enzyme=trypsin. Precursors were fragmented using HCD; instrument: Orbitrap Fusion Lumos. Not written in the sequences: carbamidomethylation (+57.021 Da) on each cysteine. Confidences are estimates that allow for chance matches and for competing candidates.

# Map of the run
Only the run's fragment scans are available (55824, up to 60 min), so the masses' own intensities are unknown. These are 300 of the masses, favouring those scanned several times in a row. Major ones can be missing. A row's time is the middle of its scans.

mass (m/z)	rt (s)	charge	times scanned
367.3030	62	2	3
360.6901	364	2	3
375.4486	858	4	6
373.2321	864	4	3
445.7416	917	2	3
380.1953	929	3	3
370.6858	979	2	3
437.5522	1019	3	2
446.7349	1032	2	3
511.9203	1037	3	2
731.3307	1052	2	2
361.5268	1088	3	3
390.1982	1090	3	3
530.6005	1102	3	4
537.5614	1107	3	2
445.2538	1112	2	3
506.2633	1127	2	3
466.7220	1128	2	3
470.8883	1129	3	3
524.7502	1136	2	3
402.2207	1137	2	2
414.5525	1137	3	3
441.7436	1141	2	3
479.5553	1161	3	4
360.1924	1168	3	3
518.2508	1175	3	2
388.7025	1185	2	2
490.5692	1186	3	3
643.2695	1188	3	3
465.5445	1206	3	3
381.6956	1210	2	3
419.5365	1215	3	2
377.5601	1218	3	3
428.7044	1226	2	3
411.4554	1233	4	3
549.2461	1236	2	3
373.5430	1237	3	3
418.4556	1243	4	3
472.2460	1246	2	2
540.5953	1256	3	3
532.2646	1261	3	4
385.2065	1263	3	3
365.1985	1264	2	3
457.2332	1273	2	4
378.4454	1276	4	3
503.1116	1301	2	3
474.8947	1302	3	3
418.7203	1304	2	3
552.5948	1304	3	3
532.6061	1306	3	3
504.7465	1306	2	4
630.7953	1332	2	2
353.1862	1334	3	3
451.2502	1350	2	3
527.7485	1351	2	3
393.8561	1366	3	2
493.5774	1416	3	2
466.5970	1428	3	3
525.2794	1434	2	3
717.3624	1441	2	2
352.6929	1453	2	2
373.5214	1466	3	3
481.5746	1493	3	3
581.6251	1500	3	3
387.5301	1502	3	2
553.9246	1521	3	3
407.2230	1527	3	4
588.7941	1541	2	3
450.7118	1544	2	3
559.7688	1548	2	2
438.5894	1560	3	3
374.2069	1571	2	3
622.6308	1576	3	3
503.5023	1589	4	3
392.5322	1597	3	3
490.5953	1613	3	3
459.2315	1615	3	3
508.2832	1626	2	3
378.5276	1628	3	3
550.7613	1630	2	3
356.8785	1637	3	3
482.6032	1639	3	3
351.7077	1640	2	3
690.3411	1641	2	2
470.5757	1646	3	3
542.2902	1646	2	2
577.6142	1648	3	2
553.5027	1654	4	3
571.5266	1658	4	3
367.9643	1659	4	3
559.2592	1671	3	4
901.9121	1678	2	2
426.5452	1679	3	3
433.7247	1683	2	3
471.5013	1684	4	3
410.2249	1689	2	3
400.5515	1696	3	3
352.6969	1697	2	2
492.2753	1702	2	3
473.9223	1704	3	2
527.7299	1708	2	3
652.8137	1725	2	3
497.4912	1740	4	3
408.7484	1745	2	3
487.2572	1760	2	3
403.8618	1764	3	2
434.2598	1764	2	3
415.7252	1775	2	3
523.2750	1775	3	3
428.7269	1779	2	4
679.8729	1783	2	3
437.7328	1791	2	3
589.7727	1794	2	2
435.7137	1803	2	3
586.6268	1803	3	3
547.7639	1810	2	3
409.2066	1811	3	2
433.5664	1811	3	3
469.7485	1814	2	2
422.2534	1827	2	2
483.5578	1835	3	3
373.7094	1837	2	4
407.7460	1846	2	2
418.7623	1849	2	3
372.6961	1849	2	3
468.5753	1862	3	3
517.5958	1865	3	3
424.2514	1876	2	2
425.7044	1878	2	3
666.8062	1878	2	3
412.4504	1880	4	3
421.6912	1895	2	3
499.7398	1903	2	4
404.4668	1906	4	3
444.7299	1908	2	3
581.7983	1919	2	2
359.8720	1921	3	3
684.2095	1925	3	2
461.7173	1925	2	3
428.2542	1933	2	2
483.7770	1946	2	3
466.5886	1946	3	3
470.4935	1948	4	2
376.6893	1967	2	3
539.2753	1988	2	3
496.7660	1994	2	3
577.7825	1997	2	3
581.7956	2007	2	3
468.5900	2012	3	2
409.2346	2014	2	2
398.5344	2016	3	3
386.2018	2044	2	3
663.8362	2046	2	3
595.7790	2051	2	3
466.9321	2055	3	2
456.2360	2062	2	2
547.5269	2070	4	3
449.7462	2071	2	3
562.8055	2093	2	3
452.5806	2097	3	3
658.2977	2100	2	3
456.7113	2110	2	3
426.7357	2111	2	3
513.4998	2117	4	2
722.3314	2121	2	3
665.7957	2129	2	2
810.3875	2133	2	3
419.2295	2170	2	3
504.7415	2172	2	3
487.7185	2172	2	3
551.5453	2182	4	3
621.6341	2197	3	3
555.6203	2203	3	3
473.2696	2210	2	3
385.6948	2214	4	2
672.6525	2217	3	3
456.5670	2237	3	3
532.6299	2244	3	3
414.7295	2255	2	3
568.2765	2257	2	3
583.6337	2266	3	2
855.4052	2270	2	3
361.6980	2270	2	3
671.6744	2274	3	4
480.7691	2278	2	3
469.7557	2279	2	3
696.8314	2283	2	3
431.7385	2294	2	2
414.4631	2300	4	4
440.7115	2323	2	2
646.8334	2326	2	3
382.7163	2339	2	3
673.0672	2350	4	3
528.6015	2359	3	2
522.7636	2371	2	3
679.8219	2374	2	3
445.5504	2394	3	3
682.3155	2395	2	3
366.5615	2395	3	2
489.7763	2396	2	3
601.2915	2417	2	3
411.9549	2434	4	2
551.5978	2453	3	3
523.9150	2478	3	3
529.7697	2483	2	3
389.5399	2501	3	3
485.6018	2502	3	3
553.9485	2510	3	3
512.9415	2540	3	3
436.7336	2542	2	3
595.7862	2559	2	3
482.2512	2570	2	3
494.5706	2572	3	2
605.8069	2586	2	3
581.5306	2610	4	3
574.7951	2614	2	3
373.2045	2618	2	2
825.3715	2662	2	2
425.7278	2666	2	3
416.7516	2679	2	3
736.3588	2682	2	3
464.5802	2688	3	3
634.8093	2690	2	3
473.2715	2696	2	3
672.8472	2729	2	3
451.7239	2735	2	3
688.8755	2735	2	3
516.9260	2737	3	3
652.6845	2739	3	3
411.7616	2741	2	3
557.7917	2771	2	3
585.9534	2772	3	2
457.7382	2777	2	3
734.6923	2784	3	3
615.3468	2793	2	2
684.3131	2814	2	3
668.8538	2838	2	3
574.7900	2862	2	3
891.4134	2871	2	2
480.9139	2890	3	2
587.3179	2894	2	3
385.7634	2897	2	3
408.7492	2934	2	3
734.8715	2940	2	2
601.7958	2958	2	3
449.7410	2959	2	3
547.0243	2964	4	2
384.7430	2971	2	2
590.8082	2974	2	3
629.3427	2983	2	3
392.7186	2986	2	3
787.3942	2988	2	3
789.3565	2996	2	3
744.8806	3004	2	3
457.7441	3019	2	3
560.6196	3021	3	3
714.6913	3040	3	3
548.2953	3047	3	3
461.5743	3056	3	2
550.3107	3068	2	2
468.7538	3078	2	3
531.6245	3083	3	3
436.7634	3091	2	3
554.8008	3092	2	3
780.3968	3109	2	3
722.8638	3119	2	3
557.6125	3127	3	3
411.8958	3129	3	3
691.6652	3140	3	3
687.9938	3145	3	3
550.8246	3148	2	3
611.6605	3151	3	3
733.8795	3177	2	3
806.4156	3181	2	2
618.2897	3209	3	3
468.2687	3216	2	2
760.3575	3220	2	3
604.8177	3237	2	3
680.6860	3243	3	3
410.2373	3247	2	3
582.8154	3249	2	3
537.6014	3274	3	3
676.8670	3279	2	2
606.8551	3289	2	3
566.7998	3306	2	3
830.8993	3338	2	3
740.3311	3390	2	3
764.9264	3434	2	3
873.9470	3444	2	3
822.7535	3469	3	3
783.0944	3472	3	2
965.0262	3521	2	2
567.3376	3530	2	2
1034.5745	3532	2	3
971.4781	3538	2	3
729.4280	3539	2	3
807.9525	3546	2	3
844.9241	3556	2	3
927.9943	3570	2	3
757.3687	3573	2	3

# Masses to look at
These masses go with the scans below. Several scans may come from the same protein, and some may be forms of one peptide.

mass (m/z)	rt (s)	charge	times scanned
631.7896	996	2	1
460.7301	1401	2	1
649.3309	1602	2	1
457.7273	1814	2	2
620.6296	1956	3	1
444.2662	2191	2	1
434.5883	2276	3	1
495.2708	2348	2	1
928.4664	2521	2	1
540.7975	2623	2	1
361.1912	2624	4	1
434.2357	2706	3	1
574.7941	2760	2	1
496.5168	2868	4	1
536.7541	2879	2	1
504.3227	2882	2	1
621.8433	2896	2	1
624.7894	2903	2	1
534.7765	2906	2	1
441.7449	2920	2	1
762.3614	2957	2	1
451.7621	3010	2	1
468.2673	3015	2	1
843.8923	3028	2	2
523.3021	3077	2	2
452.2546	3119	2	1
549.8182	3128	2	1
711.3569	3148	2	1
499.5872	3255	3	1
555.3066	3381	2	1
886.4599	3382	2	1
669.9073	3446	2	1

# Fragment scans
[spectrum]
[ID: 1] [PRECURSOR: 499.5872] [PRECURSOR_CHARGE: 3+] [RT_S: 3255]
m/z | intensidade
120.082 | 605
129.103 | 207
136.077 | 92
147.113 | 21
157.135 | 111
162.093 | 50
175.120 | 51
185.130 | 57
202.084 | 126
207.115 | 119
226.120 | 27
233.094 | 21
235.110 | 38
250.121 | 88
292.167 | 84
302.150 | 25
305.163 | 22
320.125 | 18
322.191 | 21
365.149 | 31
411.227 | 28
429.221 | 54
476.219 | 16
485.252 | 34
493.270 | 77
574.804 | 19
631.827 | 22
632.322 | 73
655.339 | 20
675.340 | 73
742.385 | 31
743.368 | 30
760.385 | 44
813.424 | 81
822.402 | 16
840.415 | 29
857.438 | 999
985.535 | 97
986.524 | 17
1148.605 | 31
Sequence: FSNYKPQFYFR
Estimated confidence: very high
Labelled peaks: {"y(1) +R": 175.120, "y(2) +F": 322.191, "y(3) +Y": 485.252, "y(4) +F": 632.322, "y(5) +Q": 760.385, "y(6) +P": 857.438, "y(6)^2": 429.221, "y(7) +K": 985.535, "y(7)^2": 493.270, "y(8) +Y": 1148.605, "y(8)^2": 574.804, "y(9)^2 +N": 631.827, "y(10)^2 +S": 675.340, "b(2) +FS": 235.110, "y(2)-NH3": 305.163, "y(6)-NH3": 840.415, "a(2)": 207.115, "internal SN": 202.084, "internal PQ": 226.120, "internal YK": 292.167, "internal SNY": 365.149, "immonium F": 120.082, "immonium Y": 136.077}

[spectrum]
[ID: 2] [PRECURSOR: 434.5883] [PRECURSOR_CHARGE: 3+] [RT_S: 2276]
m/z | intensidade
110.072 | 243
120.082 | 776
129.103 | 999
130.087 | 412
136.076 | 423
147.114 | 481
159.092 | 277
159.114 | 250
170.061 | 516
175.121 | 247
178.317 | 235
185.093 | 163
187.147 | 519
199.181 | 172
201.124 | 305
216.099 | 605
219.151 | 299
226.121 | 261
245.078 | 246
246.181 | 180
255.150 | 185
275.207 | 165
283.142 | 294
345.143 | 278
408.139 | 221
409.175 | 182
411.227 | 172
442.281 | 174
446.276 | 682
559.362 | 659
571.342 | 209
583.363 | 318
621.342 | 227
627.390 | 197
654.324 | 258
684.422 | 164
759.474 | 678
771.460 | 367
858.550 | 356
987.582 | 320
Sequence: VSQEVSILGNKK
Estimated confidence: very high
Labelled peaks: {"y(1) +K": 147.114, "y(2) +K": 275.207, "y(4) +GN": 446.276, "y(5) +L": 559.362, "y(7) +SI": 759.474, "y(8) +V": 858.550, "y(9) +E": 987.582, "y(1)-H2O": 129.103, "y(1)-NH3": 130.087, "a(2)": 159.114, "internal SQE": 345.143}

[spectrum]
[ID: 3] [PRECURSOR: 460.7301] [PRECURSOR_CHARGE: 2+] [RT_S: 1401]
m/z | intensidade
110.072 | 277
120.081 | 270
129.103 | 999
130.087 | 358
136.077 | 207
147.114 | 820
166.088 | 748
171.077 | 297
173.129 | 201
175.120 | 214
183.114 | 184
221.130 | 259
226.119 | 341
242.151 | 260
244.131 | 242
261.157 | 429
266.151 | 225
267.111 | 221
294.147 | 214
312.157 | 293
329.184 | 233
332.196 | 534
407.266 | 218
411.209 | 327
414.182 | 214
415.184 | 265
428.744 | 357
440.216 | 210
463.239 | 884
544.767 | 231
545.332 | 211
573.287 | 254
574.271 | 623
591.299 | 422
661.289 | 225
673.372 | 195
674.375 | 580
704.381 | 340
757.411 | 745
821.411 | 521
Sequence: ESLQMANK
Estimated confidence: high
Labelled peaks: {"y(1) +K": 147.114, "y(2) +N": 261.157, "y(3) +A": 332.196, "y(4) +M": 463.239, "y(5) +Q": 591.299, "y(6) +L": 704.381, "y(1)-H2O": 129.103, "y(1)-NH3": 130.087, "y(2)-NH3": 244.131, "y(5)-NH3": 574.271, "b(3)-H2O": 312.157, "b(4)-H2O": 440.216, "internal SLQ": 329.184}

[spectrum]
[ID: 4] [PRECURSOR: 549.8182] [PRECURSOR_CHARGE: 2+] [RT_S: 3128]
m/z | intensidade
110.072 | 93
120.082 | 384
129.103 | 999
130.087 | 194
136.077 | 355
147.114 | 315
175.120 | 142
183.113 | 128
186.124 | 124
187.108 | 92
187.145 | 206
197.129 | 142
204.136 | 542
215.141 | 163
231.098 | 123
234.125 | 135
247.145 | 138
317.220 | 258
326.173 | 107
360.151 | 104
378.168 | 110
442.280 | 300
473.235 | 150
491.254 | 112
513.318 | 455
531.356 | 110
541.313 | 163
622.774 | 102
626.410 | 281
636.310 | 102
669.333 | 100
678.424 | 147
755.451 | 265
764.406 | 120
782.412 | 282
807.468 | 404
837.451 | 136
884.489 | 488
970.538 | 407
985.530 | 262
Sequence: KYEFTLIGK
Estimated confidence: very high
Labelled peaks: {"y(1) +K": 147.114, "y(2) +G": 204.136, "y(3) +I": 317.220, "y(5) +TL": 531.356, "y(6) +F": 678.424, "y(7) +E": 807.468, "y(8) +Y": 970.538, "b(5)": 669.333, "b(6) +L": 782.412, "y(1)-H2O": 129.103, "y(1)-NH3": 130.087, "y(2)-H2O": 186.124, "y(2)-NH3": 187.108, "b(6)-H2O": 764.406, "parent-NH3^2": 541.313, "internal TL-CO": 187.145, "internal TL-H2O": 197.129, "internal TL": 215.141, "internal EFT": 378.168, "internal EFTL": 491.254, "immonium F": 120.082, "immonium Y": 136.077}

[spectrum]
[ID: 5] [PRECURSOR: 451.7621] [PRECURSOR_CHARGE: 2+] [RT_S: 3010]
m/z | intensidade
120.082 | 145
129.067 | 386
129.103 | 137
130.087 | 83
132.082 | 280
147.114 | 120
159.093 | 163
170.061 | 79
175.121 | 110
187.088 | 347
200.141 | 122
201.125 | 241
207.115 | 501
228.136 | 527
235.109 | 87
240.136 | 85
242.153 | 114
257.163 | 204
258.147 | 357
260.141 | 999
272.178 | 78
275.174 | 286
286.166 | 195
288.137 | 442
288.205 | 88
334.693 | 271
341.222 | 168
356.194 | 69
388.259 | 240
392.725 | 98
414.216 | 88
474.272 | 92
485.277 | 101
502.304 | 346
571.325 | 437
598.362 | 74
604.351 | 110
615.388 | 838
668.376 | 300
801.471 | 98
Sequence: TWINIQK
Estimated confidence: very high
Labelled peaks: {"y(1) +K": 147.114, "y(2) +Q": 275.174, "y(3) +I": 388.259, "y(4) +N": 502.304, "y(5) +I": 615.388, "y(6) +W": 801.471, "b(2) +TW": 288.137, "y(1)-H2O": 129.103, "y(1)-NH3": 130.087, "y(2)-H2O": 257.163, "y(2)-NH3": 258.147, "y(4)-NH3": 485.277, "y(5)-NH3": 598.362, "y(6)-NH3^2": 392.725, "a(2)": 260.141, "internal IN-CO": 200.141, "internal IN": 228.136, "internal IQ": 242.153, "internal INI": 341.222, "internal NIQ": 356.194, "internal WIN": 414.216, "immonium W": 159.093}

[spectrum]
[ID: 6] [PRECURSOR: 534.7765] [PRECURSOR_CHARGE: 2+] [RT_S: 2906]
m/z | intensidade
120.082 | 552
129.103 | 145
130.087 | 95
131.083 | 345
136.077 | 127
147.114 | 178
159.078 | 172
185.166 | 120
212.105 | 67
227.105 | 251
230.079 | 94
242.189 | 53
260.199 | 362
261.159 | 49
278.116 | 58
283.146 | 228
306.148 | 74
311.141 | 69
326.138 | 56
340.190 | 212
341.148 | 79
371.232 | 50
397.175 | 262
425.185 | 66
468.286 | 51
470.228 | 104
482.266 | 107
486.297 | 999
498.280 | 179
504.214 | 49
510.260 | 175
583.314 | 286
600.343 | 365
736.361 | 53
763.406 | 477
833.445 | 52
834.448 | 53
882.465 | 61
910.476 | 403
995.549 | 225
Sequence: SAFYNPEIK
Estimated confidence: very high
Labelled peaks: {"y(1) +K": 147.114, "y(2) +I": 260.199, "y(4) +PE": 486.297, "y(5) +N": 600.343, "y(6) +Y": 763.406, "y(7) +F": 910.476, "b(2) +SA": 159.078, "b(3) +F": 306.148, "y(1)-H2O": 129.103, "y(1)-NH3": 130.087, "y(2)-H2O": 242.189, "y(3)-H2O": 371.232, "y(4)-H2O": 468.286, "y(5)-NH3": 583.314, "a(2)": 131.083, "internal NP": 212.105, "internal PE": 227.105, "internal YN": 278.116, "internal FY-CO": 283.146, "internal FY": 311.141, "internal PEI": 340.190, "internal NPE": 341.148, "internal FYN": 425.185, "internal YNPE": 504.214, "immonium F": 120.082, "immonium Y": 136.077}

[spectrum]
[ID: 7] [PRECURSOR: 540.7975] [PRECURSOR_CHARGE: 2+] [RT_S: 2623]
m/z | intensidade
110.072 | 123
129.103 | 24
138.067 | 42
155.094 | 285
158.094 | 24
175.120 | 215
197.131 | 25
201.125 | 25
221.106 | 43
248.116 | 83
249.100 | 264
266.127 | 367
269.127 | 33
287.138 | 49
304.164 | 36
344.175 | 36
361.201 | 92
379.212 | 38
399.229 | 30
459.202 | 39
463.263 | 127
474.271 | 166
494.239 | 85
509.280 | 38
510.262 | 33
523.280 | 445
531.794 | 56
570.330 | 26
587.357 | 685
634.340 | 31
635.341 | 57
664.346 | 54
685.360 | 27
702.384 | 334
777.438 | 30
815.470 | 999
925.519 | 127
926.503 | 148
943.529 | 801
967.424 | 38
Sequence: HQLDLGIER
Estimated confidence: very high
Labelled peaks: {"y(1) +R": 175.120, "y(2) +E": 304.164, "y(4) +GI": 474.271, "y(5) +L": 587.357, "y(6) +D": 702.384, "y(7) +L": 815.470, "y(8) +Q": 943.529, "b(2) +HQ": 266.127, "b(3) +L": 379.212, "b(4) +D": 494.239, "b(6) +LG": 664.346, "b(7) +I": 777.438, "y(1)-NH3": 158.094, "y(2)-NH3": 287.138, "y(5)-NH3": 570.330, "y(6)-NH3": 685.360, "y(7)-H2O^2": 399.229, "y(8)-H2O": 925.519, "y(8)-NH3": 926.503, "y(8)-H2O^2": 463.263, "b(2)-H2O": 248.116, "b(2)-NH3": 249.100, "b(3)-H2O": 361.201, "parent-H2O^2": 531.794, "immonium H": 110.072}

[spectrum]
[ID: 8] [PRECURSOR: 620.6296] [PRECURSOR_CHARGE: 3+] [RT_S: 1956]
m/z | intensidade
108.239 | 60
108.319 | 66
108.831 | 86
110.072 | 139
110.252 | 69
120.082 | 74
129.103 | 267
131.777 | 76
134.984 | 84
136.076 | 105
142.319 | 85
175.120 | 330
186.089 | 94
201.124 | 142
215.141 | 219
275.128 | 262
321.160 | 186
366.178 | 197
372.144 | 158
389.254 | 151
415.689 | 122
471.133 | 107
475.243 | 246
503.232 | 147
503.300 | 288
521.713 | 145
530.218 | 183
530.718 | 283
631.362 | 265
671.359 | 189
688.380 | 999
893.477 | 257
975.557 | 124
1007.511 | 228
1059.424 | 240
Sequence: IDHHPNDDDLGQNTIR
Estimated confidence: very high
Labelled peaks: {"y(1) +R": 175.120, "y(3) +TI": 389.254, "y(4) +N": 503.300, "y(5) +Q": 631.362, "y(6) +G": 688.380, "b(3) +IDH": 366.178, "b(4) +H": 503.232, "b(9)": 1059.424, "b(9)^2": 530.218, "y(6)-NH3": 671.359, "a(2)": 201.124, "a(4)": 475.243, "internal GQ": 186.089, "internal TI": 215.141, "internal HH": 275.128, "immonium H": 110.072}

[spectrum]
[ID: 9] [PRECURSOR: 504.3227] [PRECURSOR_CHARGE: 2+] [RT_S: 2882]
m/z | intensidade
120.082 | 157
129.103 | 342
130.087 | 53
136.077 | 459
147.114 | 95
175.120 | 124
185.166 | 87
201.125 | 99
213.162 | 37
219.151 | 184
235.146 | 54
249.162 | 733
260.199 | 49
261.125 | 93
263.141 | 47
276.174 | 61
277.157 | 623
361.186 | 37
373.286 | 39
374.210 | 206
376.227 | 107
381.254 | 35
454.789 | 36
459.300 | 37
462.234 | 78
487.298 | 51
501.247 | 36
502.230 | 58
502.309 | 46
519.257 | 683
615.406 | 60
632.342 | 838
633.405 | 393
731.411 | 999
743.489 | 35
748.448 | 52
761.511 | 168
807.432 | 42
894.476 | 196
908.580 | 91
Sequence: VFKPYLIK
Estimated confidence: very high
Labelled peaks: {"y(1) +K": 147.114, "y(2) +I": 260.199, "y(3) +L": 373.286, "y(5) +PY": 633.405, "y(6)^2 +K": 381.254, "y(7) +F": 908.580, "y(7)^2": 454.789, "b(6)": 748.448, "y(1)-H2O": 129.103, "y(1)-NH3": 130.087, "b(6)-NH3": 731.411, "a(2)": 219.151, "internal PYL": 374.210, "internal PYLI": 487.298, "internal KPYL": 502.309, "immonium F": 120.082, "immonium Y": 136.077}

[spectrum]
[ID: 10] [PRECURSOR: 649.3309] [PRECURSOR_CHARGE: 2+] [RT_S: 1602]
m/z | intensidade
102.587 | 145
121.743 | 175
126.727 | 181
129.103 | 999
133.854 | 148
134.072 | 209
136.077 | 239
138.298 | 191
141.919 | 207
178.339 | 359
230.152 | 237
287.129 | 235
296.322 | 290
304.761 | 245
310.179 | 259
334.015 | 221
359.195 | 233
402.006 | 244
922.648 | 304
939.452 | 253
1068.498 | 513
Sequence: TKEQMQEIYK
Estimated confidence: high
Labelled peaks: {"y(2) +YK": 310.179, "y(8)": 1068.498, "b(2) +TK": 230.152, "b(3) +E": 359.195, "y(1)-H2O": 129.103, "immonium Y": 136.077}

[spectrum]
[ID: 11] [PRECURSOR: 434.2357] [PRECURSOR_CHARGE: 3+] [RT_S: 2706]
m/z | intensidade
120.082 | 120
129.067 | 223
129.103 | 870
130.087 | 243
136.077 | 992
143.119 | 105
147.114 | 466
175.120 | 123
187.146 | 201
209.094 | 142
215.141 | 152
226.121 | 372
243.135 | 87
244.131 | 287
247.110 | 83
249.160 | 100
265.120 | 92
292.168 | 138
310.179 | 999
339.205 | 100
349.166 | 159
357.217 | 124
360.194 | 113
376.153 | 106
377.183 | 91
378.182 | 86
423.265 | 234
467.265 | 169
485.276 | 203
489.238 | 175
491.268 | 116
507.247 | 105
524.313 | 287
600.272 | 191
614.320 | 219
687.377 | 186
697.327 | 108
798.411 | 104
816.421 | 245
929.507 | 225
Sequence: GADKIEYTIYK
Estimated confidence: very high
Labelled peaks: {"y(1) +K": 147.114, "y(2) +Y": 310.179, "y(3) +I": 423.265, "y(4) +T": 524.313, "y(5) +Y": 687.377, "y(6) +E": 816.421, "y(7) +I": 929.507, "b(2) +GA": 129.067, "b(5) +DKI": 485.276, "b(6) +E": 614.320, "y(1)-H2O": 129.103, "y(1)-NH3": 130.087, "y(2)-H2O": 292.168, "y(6)-H2O": 798.411, "b(5)-H2O": 467.265, "internal TI-CO": 187.146, "internal TI": 215.141, "internal IE": 243.135, "internal DK": 244.131, "internal YT-H2O": 247.110, "internal YT": 265.120, "internal DKI": 357.217, "internal IEYT": 507.247, "immonium Y": 136.077}

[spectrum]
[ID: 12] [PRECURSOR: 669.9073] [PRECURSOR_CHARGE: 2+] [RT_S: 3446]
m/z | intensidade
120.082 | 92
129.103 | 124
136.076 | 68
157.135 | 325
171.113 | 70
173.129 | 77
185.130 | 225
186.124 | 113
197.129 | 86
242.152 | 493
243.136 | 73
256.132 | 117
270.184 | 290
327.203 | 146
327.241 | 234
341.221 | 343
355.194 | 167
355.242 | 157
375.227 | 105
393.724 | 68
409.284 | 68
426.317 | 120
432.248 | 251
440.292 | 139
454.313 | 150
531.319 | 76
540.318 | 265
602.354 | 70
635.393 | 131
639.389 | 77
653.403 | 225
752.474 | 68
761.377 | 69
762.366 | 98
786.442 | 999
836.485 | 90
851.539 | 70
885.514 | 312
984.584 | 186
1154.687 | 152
Sequence: AIGLVVPSAVGKLD
Estimated confidence: very high
Labelled peaks: {"y(3) +KLD": 375.227, "y(4) +G": 432.248, "y(5) +V": 531.319, "y(6) +A": 602.354, "y(8) +PS": 786.442, "y(8)^2": 393.724, "y(9) +V": 885.514, "y(10) +V": 984.584, "y(12) +GL": 1154.687, "b(2) +AI": 185.130, "b(3) +G": 242.152, "a(2)": 157.135, "internal IG": 171.113, "internal GK": 186.124, "internal VP": 197.129, "internal PSA": 256.132, "internal GLV": 270.184, "internal LVVP": 409.284, "internal PSAVGK": 540.318}

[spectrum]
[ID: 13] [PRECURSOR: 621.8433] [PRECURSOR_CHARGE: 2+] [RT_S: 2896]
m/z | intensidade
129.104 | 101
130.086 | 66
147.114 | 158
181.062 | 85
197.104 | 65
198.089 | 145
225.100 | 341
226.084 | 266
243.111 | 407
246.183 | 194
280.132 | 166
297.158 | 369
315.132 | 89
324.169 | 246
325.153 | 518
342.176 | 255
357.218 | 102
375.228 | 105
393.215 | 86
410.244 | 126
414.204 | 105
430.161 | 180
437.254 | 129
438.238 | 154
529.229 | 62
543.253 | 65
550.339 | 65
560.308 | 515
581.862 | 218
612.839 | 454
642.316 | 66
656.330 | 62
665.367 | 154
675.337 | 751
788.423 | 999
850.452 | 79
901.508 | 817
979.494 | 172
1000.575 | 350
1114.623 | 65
Sequence: QNVLLDGQEVK
Estimated confidence: very high
Labelled peaks: {"y(1) +K": 147.114, "y(2) +V": 246.183, "y(3) +E": 375.228, "y(5) +GQ": 560.308, "y(6) +D": 675.337, "y(7) +L": 788.423, "y(8) +L": 901.508, "y(9) +V": 1000.575, "y(10) +N": 1114.623, "b(2) +QN": 243.111, "b(3) +V": 342.176, "y(1)-H2O": 129.104, "y(1)-NH3": 130.086, "y(3)-H2O": 357.218, "b(2)-H2O": 225.100, "b(2)-NH3": 226.084, "b(3)-H2O": 324.169, "b(3)-NH3": 325.153, "b(4)-H2O": 437.254, "b(4)-NH3": 438.238, "b(5)-H2O": 550.339, "b(6)-H2O": 665.367, "b(8)-H2O": 850.452, "b(9)-H2O": 979.494, "parent-H2O^2": 612.839, "internal GQE": 315.132, "internal LDGQ": 414.204, "internal DGQE": 430.161}

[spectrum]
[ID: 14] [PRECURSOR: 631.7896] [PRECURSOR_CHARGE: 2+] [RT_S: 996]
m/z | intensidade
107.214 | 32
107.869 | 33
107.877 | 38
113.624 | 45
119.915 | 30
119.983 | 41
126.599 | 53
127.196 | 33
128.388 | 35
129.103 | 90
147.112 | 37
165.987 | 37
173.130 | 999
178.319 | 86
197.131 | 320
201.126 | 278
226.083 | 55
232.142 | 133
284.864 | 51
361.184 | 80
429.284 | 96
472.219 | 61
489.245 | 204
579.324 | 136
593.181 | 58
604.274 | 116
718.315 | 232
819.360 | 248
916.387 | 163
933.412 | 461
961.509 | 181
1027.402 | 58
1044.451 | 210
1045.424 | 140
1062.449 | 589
Sequence: SIENTNDQEGR
Estimated confidence: very high
Labelled peaks: {"y(2) +GR": 232.142, "y(3) +E": 361.184, "y(4) +Q": 489.245, "y(5) +D": 604.274, "y(6) +N": 718.315, "y(7) +T": 819.360, "y(8) +N": 933.412, "y(9) +E": 1062.449, "b(2) +SI": 201.126, "y(4)-NH3": 472.219, "y(8)-NH3": 916.387, "y(9)-H2O": 1044.451, "y(9)-NH3": 1045.424, "a(2)": 173.130}

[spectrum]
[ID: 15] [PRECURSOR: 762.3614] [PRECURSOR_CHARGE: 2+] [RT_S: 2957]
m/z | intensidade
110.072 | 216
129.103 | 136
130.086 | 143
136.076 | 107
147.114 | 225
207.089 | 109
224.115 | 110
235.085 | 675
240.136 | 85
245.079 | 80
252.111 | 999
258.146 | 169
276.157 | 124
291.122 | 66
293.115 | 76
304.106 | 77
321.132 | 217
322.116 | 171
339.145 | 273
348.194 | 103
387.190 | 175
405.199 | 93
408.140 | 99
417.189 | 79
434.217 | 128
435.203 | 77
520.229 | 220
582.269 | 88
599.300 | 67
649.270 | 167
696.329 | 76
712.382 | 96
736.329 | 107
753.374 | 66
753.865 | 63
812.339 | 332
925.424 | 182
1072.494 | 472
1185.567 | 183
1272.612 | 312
Sequence: NHSIFLYEDEEK
Estimated confidence: very high
Labelled peaks: {"y(1) +K": 147.114, "y(2) +E": 276.157, "y(3) +E": 405.199, "y(4) +D": 520.229, "y(5) +E": 649.270, "y(6) +Y": 812.339, "y(7) +L": 925.424, "y(8) +F": 1072.494, "y(9) +I": 1185.567, "y(10) +S": 1272.612, "b(2) +NH": 252.111, "b(3) +S": 339.145, "b(5) +IF": 599.300, "b(6) +L": 712.382, "y(1)-H2O": 129.103, "y(1)-NH3": 130.086, "y(2)-H2O": 258.146, "y(3)-H2O": 387.190, "y(11)-H2O^2": 696.329, "b(2)-NH3": 235.085, "b(3)-H2O": 321.132, "b(3)-NH3": 322.116, "b(4)-H2O": 434.217, "b(4)-NH3": 435.203, "b(5)-NH3": 582.269, "a(2)": 224.115, "internal ED": 245.079, "internal YE": 293.115, "internal SIF": 348.194, "internal YED": 408.140, "immonium H": 110.072, "immonium Y": 136.076}

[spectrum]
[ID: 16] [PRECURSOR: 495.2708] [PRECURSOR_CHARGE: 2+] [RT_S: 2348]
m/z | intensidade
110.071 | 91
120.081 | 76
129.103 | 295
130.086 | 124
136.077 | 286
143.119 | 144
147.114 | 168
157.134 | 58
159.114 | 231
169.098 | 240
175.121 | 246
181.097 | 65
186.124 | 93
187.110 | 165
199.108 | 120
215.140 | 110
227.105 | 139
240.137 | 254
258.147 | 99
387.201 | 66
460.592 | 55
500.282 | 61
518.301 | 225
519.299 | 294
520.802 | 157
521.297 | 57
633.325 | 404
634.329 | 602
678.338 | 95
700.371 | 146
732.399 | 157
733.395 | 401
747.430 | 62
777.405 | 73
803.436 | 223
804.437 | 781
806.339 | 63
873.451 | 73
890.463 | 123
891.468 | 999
Sequence: VSAVDTIQ(deam)R
Estimated confidence: high
Labelled peaks: {"y(1) +R": 175.121, "y(4) +TIQ(deam)": 518.301, "y(5) +D": 633.325, "y(6) +V": 732.399, "y(7) +A": 803.436, "y(8) +S": 890.463, "b(2) +VS": 187.110, "b(3) +A": 258.147, "y(4)-H2O": 500.282, "y(8)-NH3": 873.451, "b(2)-H2O": 169.098, "b(3)-H2O": 240.137, "a(2)": 159.114}

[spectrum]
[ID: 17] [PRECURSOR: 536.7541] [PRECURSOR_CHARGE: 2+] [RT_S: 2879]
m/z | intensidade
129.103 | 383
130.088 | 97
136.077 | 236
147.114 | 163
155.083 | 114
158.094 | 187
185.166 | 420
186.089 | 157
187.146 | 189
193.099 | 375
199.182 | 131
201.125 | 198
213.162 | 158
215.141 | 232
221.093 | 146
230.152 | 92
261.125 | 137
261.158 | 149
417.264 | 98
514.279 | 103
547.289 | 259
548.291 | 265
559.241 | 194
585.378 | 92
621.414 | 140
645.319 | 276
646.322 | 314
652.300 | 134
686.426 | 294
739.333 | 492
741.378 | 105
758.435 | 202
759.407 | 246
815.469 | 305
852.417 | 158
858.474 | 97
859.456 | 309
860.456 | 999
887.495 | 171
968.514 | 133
Sequence: GYISFEDNK
Estimated confidence: very high
Labelled peaks: {"y(1) +K": 147.114, "y(2) +N": 261.158, "y(5) +FED": 652.300, "y(6) +S": 739.333, "y(7) +I": 852.417, "b(2) +GY": 221.093, "y(1)-H2O": 129.103, "y(1)-NH3": 130.088, "a(2)": 193.099, "immonium Y": 136.077}

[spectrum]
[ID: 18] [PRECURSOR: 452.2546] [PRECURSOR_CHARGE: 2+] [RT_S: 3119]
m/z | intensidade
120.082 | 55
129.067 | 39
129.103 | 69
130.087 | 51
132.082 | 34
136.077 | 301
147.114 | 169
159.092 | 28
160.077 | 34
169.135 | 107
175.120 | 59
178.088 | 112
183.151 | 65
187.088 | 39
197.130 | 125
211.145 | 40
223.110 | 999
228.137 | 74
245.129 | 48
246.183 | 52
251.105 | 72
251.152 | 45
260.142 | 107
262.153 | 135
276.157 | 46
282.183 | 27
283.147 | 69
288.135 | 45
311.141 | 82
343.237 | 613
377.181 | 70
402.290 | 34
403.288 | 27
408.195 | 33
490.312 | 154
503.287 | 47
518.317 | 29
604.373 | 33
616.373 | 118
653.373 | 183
Compared with scan 5, the neutral mass is about 0.99 Da heavier. Recurring here: that scan's b(2) and y(1). Moved by the same mass: scan 5's y(2) to 276.157, y(4) to 503.287, y(5) to 616.373.
Sequence: TWINIQ(deam)K
Estimated confidence: moderate
Labelled peaks: {"y(1) +K": 147.114, "y(2) +Q(deam)": 276.157, "y(4) +NI": 503.287, "y(5) +I": 616.373, "b(2) +TW": 288.135, "y(1)-H2O": 129.103, "y(1)-NH3": 130.087, "a(2)": 260.142, "immonium W": 159.092}

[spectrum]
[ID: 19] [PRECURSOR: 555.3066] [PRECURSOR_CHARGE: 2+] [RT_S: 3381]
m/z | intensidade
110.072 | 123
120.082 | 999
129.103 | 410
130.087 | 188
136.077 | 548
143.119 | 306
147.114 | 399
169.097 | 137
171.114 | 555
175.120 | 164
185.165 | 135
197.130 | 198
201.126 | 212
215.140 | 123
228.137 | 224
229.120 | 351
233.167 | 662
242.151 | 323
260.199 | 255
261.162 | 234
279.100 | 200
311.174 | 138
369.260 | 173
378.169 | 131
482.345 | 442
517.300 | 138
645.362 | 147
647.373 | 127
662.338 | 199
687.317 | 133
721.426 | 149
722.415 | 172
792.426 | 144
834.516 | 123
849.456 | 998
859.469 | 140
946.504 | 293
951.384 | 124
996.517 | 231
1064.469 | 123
Sequence: LFGFQEQIK
Estimated confidence: very high
Labelled peaks: {"y(1) +K": 147.114, "y(2) +I": 260.199, "y(4) +EQ": 517.300, "y(5) +Q": 645.362, "y(6) +F": 792.426, "y(7) +G": 849.456, "y(8) +F": 996.517, "b(2) +LF": 261.162, "y(1)-H2O": 129.103, "y(1)-NH3": 130.087, "a(2)": 233.167, "internal QI": 242.151, "immonium F": 120.082}

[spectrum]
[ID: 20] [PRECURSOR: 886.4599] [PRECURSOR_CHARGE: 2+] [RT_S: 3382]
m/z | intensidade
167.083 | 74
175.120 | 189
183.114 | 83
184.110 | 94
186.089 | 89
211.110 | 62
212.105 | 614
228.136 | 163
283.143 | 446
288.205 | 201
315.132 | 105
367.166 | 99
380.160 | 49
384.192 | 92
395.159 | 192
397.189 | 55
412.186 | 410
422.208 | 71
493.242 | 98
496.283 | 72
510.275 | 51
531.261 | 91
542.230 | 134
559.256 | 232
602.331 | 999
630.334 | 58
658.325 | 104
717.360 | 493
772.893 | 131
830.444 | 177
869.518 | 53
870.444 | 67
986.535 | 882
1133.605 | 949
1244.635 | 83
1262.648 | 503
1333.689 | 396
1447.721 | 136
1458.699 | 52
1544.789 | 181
Sequence: LNPNAEFVGIDGQELR
Estimated confidence: very high
Labelled peaks: {"y(1) +R": 175.120, "y(2) +L": 288.205, "y(5) +GQE": 602.331, "y(6) +D": 717.360, "y(7) +I": 830.444, "y(9) +VG": 986.535, "y(10) +F": 1133.605, "y(11) +E": 1262.648, "y(12) +A": 1333.689, "y(13) +N": 1447.721, "y(14) +P": 1544.789, "y(14)^2": 772.893, "b(2) +LN": 228.136, "b(5) +PNA": 510.275, "y(8)-NH3": 870.444, "y(11)-H2O": 1244.635, "b(2)-NH3": 211.110, "b(4)-NH3": 422.208, "b(5)-NH3": 493.242, "internal NP-CO": 184.110, "internal NA": 186.089, "internal NP": 212.105, "internal PNA": 283.143, "internal NAE": 315.132, "internal NPNA": 397.189, "internal PNAE": 412.186, "internal PNAEF": 559.256, "internal PNAEFV": 658.325}

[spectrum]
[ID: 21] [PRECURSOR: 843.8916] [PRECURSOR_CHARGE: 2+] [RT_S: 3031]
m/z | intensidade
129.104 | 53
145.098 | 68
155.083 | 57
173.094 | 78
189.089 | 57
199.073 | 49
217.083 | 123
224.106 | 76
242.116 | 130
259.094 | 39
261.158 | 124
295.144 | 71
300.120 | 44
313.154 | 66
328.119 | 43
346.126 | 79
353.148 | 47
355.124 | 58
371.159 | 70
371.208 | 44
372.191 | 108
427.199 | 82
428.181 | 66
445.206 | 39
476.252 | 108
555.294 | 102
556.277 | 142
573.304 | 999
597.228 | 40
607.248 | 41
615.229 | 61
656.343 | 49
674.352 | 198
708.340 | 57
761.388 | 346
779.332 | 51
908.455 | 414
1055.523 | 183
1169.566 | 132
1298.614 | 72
Sequence: ATSEENFFSTPSQNK
Estimated confidence: very high
Labelled peaks: {"y(2) +NK": 261.158, "y(4) +SQ": 476.252, "y(5) +P": 573.304, "y(6) +T": 674.352, "y(7) +S": 761.388, "y(8) +F": 908.455, "y(9) +F": 1055.523, "y(10) +N": 1169.566, "y(11) +E": 1298.614, "b(2) +AT": 173.094, "b(7)": 779.332, "y(1)-H2O": 129.104, "y(3)-H2O": 371.208, "y(3)-NH3": 372.191, "y(5)-H2O": 555.294, "y(5)-NH3": 556.277, "y(6)-H2O": 656.343, "b(2)-H2O": 155.083, "b(3)-H2O": 242.116, "b(4)-H2O": 371.159, "b(6)-NH3": 615.229, "a(2)": 145.098, "internal TS": 189.089, "internal SE-H2O": 199.073, "internal SE": 217.083, "internal EE": 259.094, "internal FF": 295.144, "internal PSQ": 313.154, "internal SEE-H2O": 328.119, "internal SEE": 346.126, "internal PSQN": 427.199}

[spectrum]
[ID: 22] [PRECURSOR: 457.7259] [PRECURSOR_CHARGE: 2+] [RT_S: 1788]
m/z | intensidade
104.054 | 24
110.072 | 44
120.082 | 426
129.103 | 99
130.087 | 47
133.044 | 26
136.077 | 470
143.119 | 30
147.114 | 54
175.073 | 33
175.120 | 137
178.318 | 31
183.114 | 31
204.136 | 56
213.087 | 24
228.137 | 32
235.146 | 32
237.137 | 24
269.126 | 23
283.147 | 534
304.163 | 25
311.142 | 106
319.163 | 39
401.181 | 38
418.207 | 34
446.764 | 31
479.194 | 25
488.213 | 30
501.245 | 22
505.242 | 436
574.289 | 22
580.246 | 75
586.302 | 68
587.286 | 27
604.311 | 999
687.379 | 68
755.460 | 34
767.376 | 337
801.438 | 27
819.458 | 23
Sequence: FYVSNER
Estimated confidence: very high
Labelled peaks: {"y(1) +R": 175.120, "y(2) +E": 304.163, "y(3) +N": 418.207, "y(4) +S": 505.242, "y(5) +V": 604.311, "y(6) +Y": 767.376, "b(2) +FY": 311.142, "y(3)-NH3": 401.181, "y(4)-NH3": 488.213, "y(5)-H2O": 586.302, "y(5)-NH3": 587.286, "a(2)": 283.147, "immonium F": 120.082, "immonium Y": 136.077}

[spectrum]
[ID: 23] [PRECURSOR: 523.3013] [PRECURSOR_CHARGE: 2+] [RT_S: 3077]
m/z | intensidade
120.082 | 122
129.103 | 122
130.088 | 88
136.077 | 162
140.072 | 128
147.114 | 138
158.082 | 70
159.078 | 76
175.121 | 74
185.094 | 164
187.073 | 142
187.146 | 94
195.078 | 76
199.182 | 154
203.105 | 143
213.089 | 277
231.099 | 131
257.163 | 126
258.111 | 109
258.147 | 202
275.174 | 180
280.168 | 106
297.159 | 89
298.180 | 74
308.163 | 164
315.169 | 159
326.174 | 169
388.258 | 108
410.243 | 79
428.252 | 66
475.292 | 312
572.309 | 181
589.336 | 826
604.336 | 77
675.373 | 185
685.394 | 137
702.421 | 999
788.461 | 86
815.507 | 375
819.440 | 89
Sequence: ETLLNSLQK
Estimated confidence: very high
Labelled peaks: {"y(1) +K": 147.114, "y(2) +Q": 275.174, "y(3) +L": 388.258, "y(4) +S": 475.292, "y(5) +N": 589.336, "y(6) +L": 702.421, "y(7) +L": 815.507, "b(2) +ET": 231.099, "y(1)-H2O": 129.103, "y(1)-NH3": 130.088, "y(2)-H2O": 257.163, "y(2)-NH3": 258.147, "y(5)-NH3": 572.309, "y(6)-NH3": 685.394, "b(2)-H2O": 213.089, "b(3)-H2O": 326.174, "a(2)": 203.105, "internal LNS-H2O": 297.159, "internal LNS": 315.169, "internal LLNS": 428.252}

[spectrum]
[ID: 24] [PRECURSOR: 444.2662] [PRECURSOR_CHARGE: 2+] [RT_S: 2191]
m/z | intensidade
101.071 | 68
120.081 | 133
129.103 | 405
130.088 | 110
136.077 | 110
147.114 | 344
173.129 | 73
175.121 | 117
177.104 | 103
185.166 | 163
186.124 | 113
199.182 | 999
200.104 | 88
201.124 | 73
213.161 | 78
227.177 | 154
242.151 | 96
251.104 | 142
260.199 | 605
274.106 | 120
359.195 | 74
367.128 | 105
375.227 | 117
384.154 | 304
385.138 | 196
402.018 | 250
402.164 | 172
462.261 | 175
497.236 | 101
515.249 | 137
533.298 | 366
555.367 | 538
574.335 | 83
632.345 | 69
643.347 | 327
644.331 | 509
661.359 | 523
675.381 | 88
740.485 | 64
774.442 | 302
Sequence: IIQASDIK
Estimated confidence: very high
Labelled peaks: {"y(1) +K": 147.114, "y(2) +I": 260.199, "y(3) +D": 375.227, "y(4) +S": 462.261, "y(5) +A": 533.298, "y(6) +Q": 661.359, "y(7) +I": 774.442, "b(2) +II": 227.177, "y(1)-H2O": 129.103, "y(1)-NH3": 130.088, "y(6)-H2O": 643.347, "y(6)-NH3": 644.331, "a(2)": 199.182, "internal QA": 200.104, "internal IQ": 242.151, "internal ASD": 274.106, "internal QASD": 402.164, "immonium Q": 101.071}

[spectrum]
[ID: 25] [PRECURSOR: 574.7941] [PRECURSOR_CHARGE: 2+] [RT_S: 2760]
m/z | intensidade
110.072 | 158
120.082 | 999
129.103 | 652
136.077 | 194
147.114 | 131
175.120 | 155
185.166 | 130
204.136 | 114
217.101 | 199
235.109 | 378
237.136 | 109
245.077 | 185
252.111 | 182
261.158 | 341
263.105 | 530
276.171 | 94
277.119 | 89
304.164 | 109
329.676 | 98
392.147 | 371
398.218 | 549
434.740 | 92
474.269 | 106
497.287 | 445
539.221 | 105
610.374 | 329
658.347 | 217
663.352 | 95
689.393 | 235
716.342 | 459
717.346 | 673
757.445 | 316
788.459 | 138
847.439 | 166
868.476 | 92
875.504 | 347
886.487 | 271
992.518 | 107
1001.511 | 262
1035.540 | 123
Sequence: FDEFIVHNK
Estimated confidence: very high
Labelled peaks: {"y(1) +K": 147.114, "y(2) +N": 261.158, "y(3) +H": 398.218, "y(4) +V": 497.287, "y(5) +I": 610.374, "y(6) +F": 757.445, "y(7) +E": 886.487, "y(8) +D": 1001.511, "b(2) +FD": 263.105, "b(3) +E": 392.147, "b(4) +F": 539.221, "y(1)-H2O": 129.103, "y(7)-H2O": 868.476, "y(7)-H2O^2": 434.740, "a(2)": 235.109, "internal VH": 237.136, "internal DE": 245.077, "internal HN": 252.111, "internal EF": 277.119, "immonium H": 110.072, "immonium F": 120.082}

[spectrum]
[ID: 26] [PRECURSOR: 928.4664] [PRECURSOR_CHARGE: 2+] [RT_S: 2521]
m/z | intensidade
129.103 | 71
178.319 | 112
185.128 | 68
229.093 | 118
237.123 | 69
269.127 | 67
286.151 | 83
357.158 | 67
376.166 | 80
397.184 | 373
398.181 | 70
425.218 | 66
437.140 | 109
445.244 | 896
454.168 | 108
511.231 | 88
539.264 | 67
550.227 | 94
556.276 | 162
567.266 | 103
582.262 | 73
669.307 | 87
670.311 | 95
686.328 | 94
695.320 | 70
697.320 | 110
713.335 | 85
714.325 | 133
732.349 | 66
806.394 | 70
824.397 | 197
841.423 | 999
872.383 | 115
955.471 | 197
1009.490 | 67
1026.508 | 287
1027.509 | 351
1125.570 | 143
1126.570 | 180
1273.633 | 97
Sequence: IAGNNNFVANPGNQPSNK
Estimated confidence: high
Labelled peaks: {"y(4)": 445.244, "y(8)": 841.423, "y(9) +N": 955.471, "y(10) +A": 1026.508, "y(11) +V": 1125.570, "b(2) +IA": 185.128, "y(1)-H2O": 129.103, "y(5)-NH3": 556.276, "y(6)-NH3": 670.311, "y(8)-NH3": 824.397, "y(10)-NH3": 1009.490, "b(6)-NH3": 567.266, "b(7)-H2O": 713.335, "b(7)-NH3": 714.325, "internal NN": 229.093, "internal NPG": 269.127, "internal NNF": 376.166, "internal PGNQ": 397.184, "y(10) isotope": 1027.509, "y(11) isotope": 1126.570}

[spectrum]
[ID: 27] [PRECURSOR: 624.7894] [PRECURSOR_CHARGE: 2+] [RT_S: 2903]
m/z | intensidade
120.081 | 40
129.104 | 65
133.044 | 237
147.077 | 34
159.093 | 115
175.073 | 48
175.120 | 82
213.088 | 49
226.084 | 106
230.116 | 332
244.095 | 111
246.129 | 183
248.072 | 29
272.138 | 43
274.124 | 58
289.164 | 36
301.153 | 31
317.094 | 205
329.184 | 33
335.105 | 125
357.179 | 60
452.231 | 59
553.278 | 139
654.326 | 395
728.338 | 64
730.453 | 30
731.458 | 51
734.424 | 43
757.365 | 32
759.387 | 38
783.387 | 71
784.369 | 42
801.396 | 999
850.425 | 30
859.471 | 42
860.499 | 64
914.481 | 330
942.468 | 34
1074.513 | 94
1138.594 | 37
Sequence: SSCIFTTYNR
Estimated confidence: high
Labelled peaks: {"y(1) +R": 175.120, "y(2) +N": 289.164, "y(3) +Y": 452.231, "y(4) +T": 553.278, "y(5) +T": 654.326, "y(6) +F": 801.396, "y(7) +I": 914.481, "y(8) +C": 1074.513, "b(2) +SS": 175.073, "b(3) +C": 335.105, "y(2)-NH3": 272.138, "y(6)-H2O": 783.387, "y(6)-NH3": 784.369, "b(3)-H2O": 317.094, "a(2)": 147.077, "internal CI-CO": 246.129, "internal SC": 248.072, "internal CI": 274.124, "immonium F": 120.081, "immonium C(cam)": 133.044}

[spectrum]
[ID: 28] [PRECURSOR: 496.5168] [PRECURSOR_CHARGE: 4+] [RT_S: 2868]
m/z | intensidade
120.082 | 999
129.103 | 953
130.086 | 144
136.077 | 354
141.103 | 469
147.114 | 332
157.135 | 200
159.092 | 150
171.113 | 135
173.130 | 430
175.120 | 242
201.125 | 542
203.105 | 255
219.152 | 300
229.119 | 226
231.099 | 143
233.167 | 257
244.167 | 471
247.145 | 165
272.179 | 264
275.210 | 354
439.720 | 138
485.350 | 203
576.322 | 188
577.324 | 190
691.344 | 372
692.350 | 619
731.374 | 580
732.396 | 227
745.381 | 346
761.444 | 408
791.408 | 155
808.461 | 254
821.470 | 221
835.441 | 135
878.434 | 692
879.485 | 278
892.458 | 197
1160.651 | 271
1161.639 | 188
Sequence: VESGFSSKPSEFTNPLKK via the M+1 peak
Estimated confidence: high
Labelled peaks: {"y(1) +K": 147.114, "y(2) +K": 275.210, "y(4) +PL": 485.350, "y(10)": 1160.651, "b(2) +VE": 229.119, "y(1)-H2O": 129.103, "y(1)-NH3": 130.086, "a(2)": 201.125, "immonium F": 120.082}

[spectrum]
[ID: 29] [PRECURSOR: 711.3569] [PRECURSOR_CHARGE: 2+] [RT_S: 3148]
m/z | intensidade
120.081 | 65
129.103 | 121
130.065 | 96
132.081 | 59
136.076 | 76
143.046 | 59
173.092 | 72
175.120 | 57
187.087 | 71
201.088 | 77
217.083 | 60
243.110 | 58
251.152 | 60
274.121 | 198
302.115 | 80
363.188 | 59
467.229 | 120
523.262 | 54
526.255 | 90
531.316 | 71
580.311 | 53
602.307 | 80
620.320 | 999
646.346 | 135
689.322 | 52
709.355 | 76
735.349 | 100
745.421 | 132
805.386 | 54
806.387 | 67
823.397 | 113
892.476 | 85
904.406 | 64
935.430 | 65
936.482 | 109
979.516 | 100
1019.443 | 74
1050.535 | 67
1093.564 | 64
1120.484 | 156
Sequence: AEQNSFVDAELAK
Estimated confidence: very high
Labelled peaks: {"y(5)": 531.316, "y(6) +D": 646.346, "y(7) +V": 745.421, "y(8) +F": 892.476, "y(9) +S": 979.516, "y(10) +N": 1093.564, "b(2) +AE": 201.088, "y(1)-H2O": 129.103, "y(11)-H2O^2": 602.307, "a(2)": 173.092, "immonium F": 120.081}

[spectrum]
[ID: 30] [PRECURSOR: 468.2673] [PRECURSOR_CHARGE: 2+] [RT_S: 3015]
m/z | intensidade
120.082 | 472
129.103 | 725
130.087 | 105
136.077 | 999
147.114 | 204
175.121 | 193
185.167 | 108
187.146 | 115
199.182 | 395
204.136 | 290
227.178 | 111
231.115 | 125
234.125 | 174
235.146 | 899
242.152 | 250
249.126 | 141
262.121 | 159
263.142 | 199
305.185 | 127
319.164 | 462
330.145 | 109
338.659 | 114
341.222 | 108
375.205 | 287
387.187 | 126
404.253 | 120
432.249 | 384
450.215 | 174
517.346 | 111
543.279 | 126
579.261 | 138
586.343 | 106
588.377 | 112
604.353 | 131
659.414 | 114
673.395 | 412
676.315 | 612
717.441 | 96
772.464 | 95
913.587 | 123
Sequence: YVIQIN(deam)GK
Estimated confidence: very high
Labelled peaks: {"y(1) +K": 147.114, "y(2) +G": 204.136, "y(3) +N(deam)": 319.164, "y(4) +I": 432.249, "y(6) +IQ": 673.395, "y(7) +V": 772.464, "b(2) +YV": 263.142, "y(1)-H2O": 129.103, "y(1)-NH3": 130.087, "y(5)-NH3": 543.279, "a(2)": 235.146, "internal IQ": 242.152, "internal VIQ": 341.222, "immonium Y": 136.077}

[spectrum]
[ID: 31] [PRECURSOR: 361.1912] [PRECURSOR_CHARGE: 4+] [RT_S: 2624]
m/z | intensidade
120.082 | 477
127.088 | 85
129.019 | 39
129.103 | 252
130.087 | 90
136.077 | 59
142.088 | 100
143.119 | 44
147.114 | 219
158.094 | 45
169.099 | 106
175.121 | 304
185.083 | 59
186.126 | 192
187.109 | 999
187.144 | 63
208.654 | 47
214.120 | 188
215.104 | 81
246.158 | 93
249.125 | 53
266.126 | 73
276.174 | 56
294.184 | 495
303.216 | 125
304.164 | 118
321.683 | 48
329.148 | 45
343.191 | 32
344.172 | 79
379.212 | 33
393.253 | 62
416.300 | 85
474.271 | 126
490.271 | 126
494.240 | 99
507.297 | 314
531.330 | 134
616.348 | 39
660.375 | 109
Sequence: TKEEFFEDIKR
Estimated confidence: very high
Labelled peaks: {"y(1) +R": 175.121, "y(2) +K": 303.216, "y(3) +I": 416.300, "y(3)^2": 208.654, "y(4) +D": 531.330, "y(5) +E": 660.375, "y(1)-NH3": 158.094, "y(5)-H2O^2": 321.683, "immonium F": 120.082}

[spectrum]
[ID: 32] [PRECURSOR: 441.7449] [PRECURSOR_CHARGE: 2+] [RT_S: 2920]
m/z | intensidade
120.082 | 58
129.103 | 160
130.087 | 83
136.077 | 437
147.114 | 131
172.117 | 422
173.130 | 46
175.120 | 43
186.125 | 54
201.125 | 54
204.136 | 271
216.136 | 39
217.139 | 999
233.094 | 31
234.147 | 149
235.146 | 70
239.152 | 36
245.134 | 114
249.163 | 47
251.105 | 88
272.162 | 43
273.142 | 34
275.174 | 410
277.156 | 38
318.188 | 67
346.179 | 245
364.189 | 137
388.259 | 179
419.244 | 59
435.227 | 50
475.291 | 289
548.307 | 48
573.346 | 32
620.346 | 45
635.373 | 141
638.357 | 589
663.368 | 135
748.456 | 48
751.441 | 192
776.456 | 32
Sequence: MLYSLAGK
Estimated confidence: very high
Labelled peaks: {"y(1) +K": 147.114, "y(2) +G": 204.136, "y(3) +A": 275.174, "y(4) +L": 388.259, "y(5) +S": 475.291, "y(6) +Y": 638.357, "y(7) +L": 751.441, "b(2) +ML": 245.134, "y(1)-H2O": 129.103, "y(1)-NH3": 130.087, "y(2)-H2O": 186.125, "y(6)-H2O": 620.346, "a(2)": 217.139, "internal SL-CO": 173.130, "internal SL": 201.125, "internal YS-H2O": 233.094, "internal LY-CO": 249.163, "internal YS": 251.105, "internal SLA": 272.162, "internal LY": 277.156, "internal LYS-H2O": 346.179, "internal LYS": 364.189, "internal YSLA": 435.227, "immonium Y": 136.077}
Further peaks fit a co-eluting peptide: YVRPFLNSISK (3+), giving y(2) 234.147, b(3) 419.244, y(5) 548.307, b(5) 663.368, b(6) 776.456

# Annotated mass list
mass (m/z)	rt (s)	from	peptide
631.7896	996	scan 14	SIENTNDQEGR
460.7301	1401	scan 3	ESLQMANK
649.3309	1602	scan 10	TKEQMQEIYK
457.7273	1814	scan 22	FYVSNER
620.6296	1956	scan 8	IDHHPNDDDLGQNTIR
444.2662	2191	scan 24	IIQASDIK
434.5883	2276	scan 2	VSQEVSILGNKK
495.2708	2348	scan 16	VSAVDTIQ(deam)R
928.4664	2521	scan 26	IAGNNNFVANPGNQPSNK
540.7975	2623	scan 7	HQLDLGIER
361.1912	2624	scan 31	TKEEFFEDIKR
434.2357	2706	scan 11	GADKIEYTIYK
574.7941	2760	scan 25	FDEFIVHNK
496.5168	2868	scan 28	VESGFSSKPSEFTNPLKK via the M+1 peak
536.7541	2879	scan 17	GYISFEDNK
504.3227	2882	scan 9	VFKPYLIK
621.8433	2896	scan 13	QNVLLDGQEVK
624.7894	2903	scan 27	SSCIFTTYNR
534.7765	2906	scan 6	SAFYNPEIK
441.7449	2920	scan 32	MLYSLAGK
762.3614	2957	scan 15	NHSIFLYEDEEK
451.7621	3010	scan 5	TWINIQK
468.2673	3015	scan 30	YVIQIN(deam)GK
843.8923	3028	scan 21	ATSEENFFSTPSQNK
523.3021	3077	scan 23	ETLLNSLQK
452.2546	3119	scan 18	TWINIQ(deam)K (uncertain)
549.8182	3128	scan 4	KYEFTLIGK
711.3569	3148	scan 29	AEQNSFVDAELAK
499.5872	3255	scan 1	FSNYKPQFYFR
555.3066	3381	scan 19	LFGFQEQIK
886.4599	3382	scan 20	LNPNAEFVGIDGQELR
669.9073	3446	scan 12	AIGLVVPSAVGKLD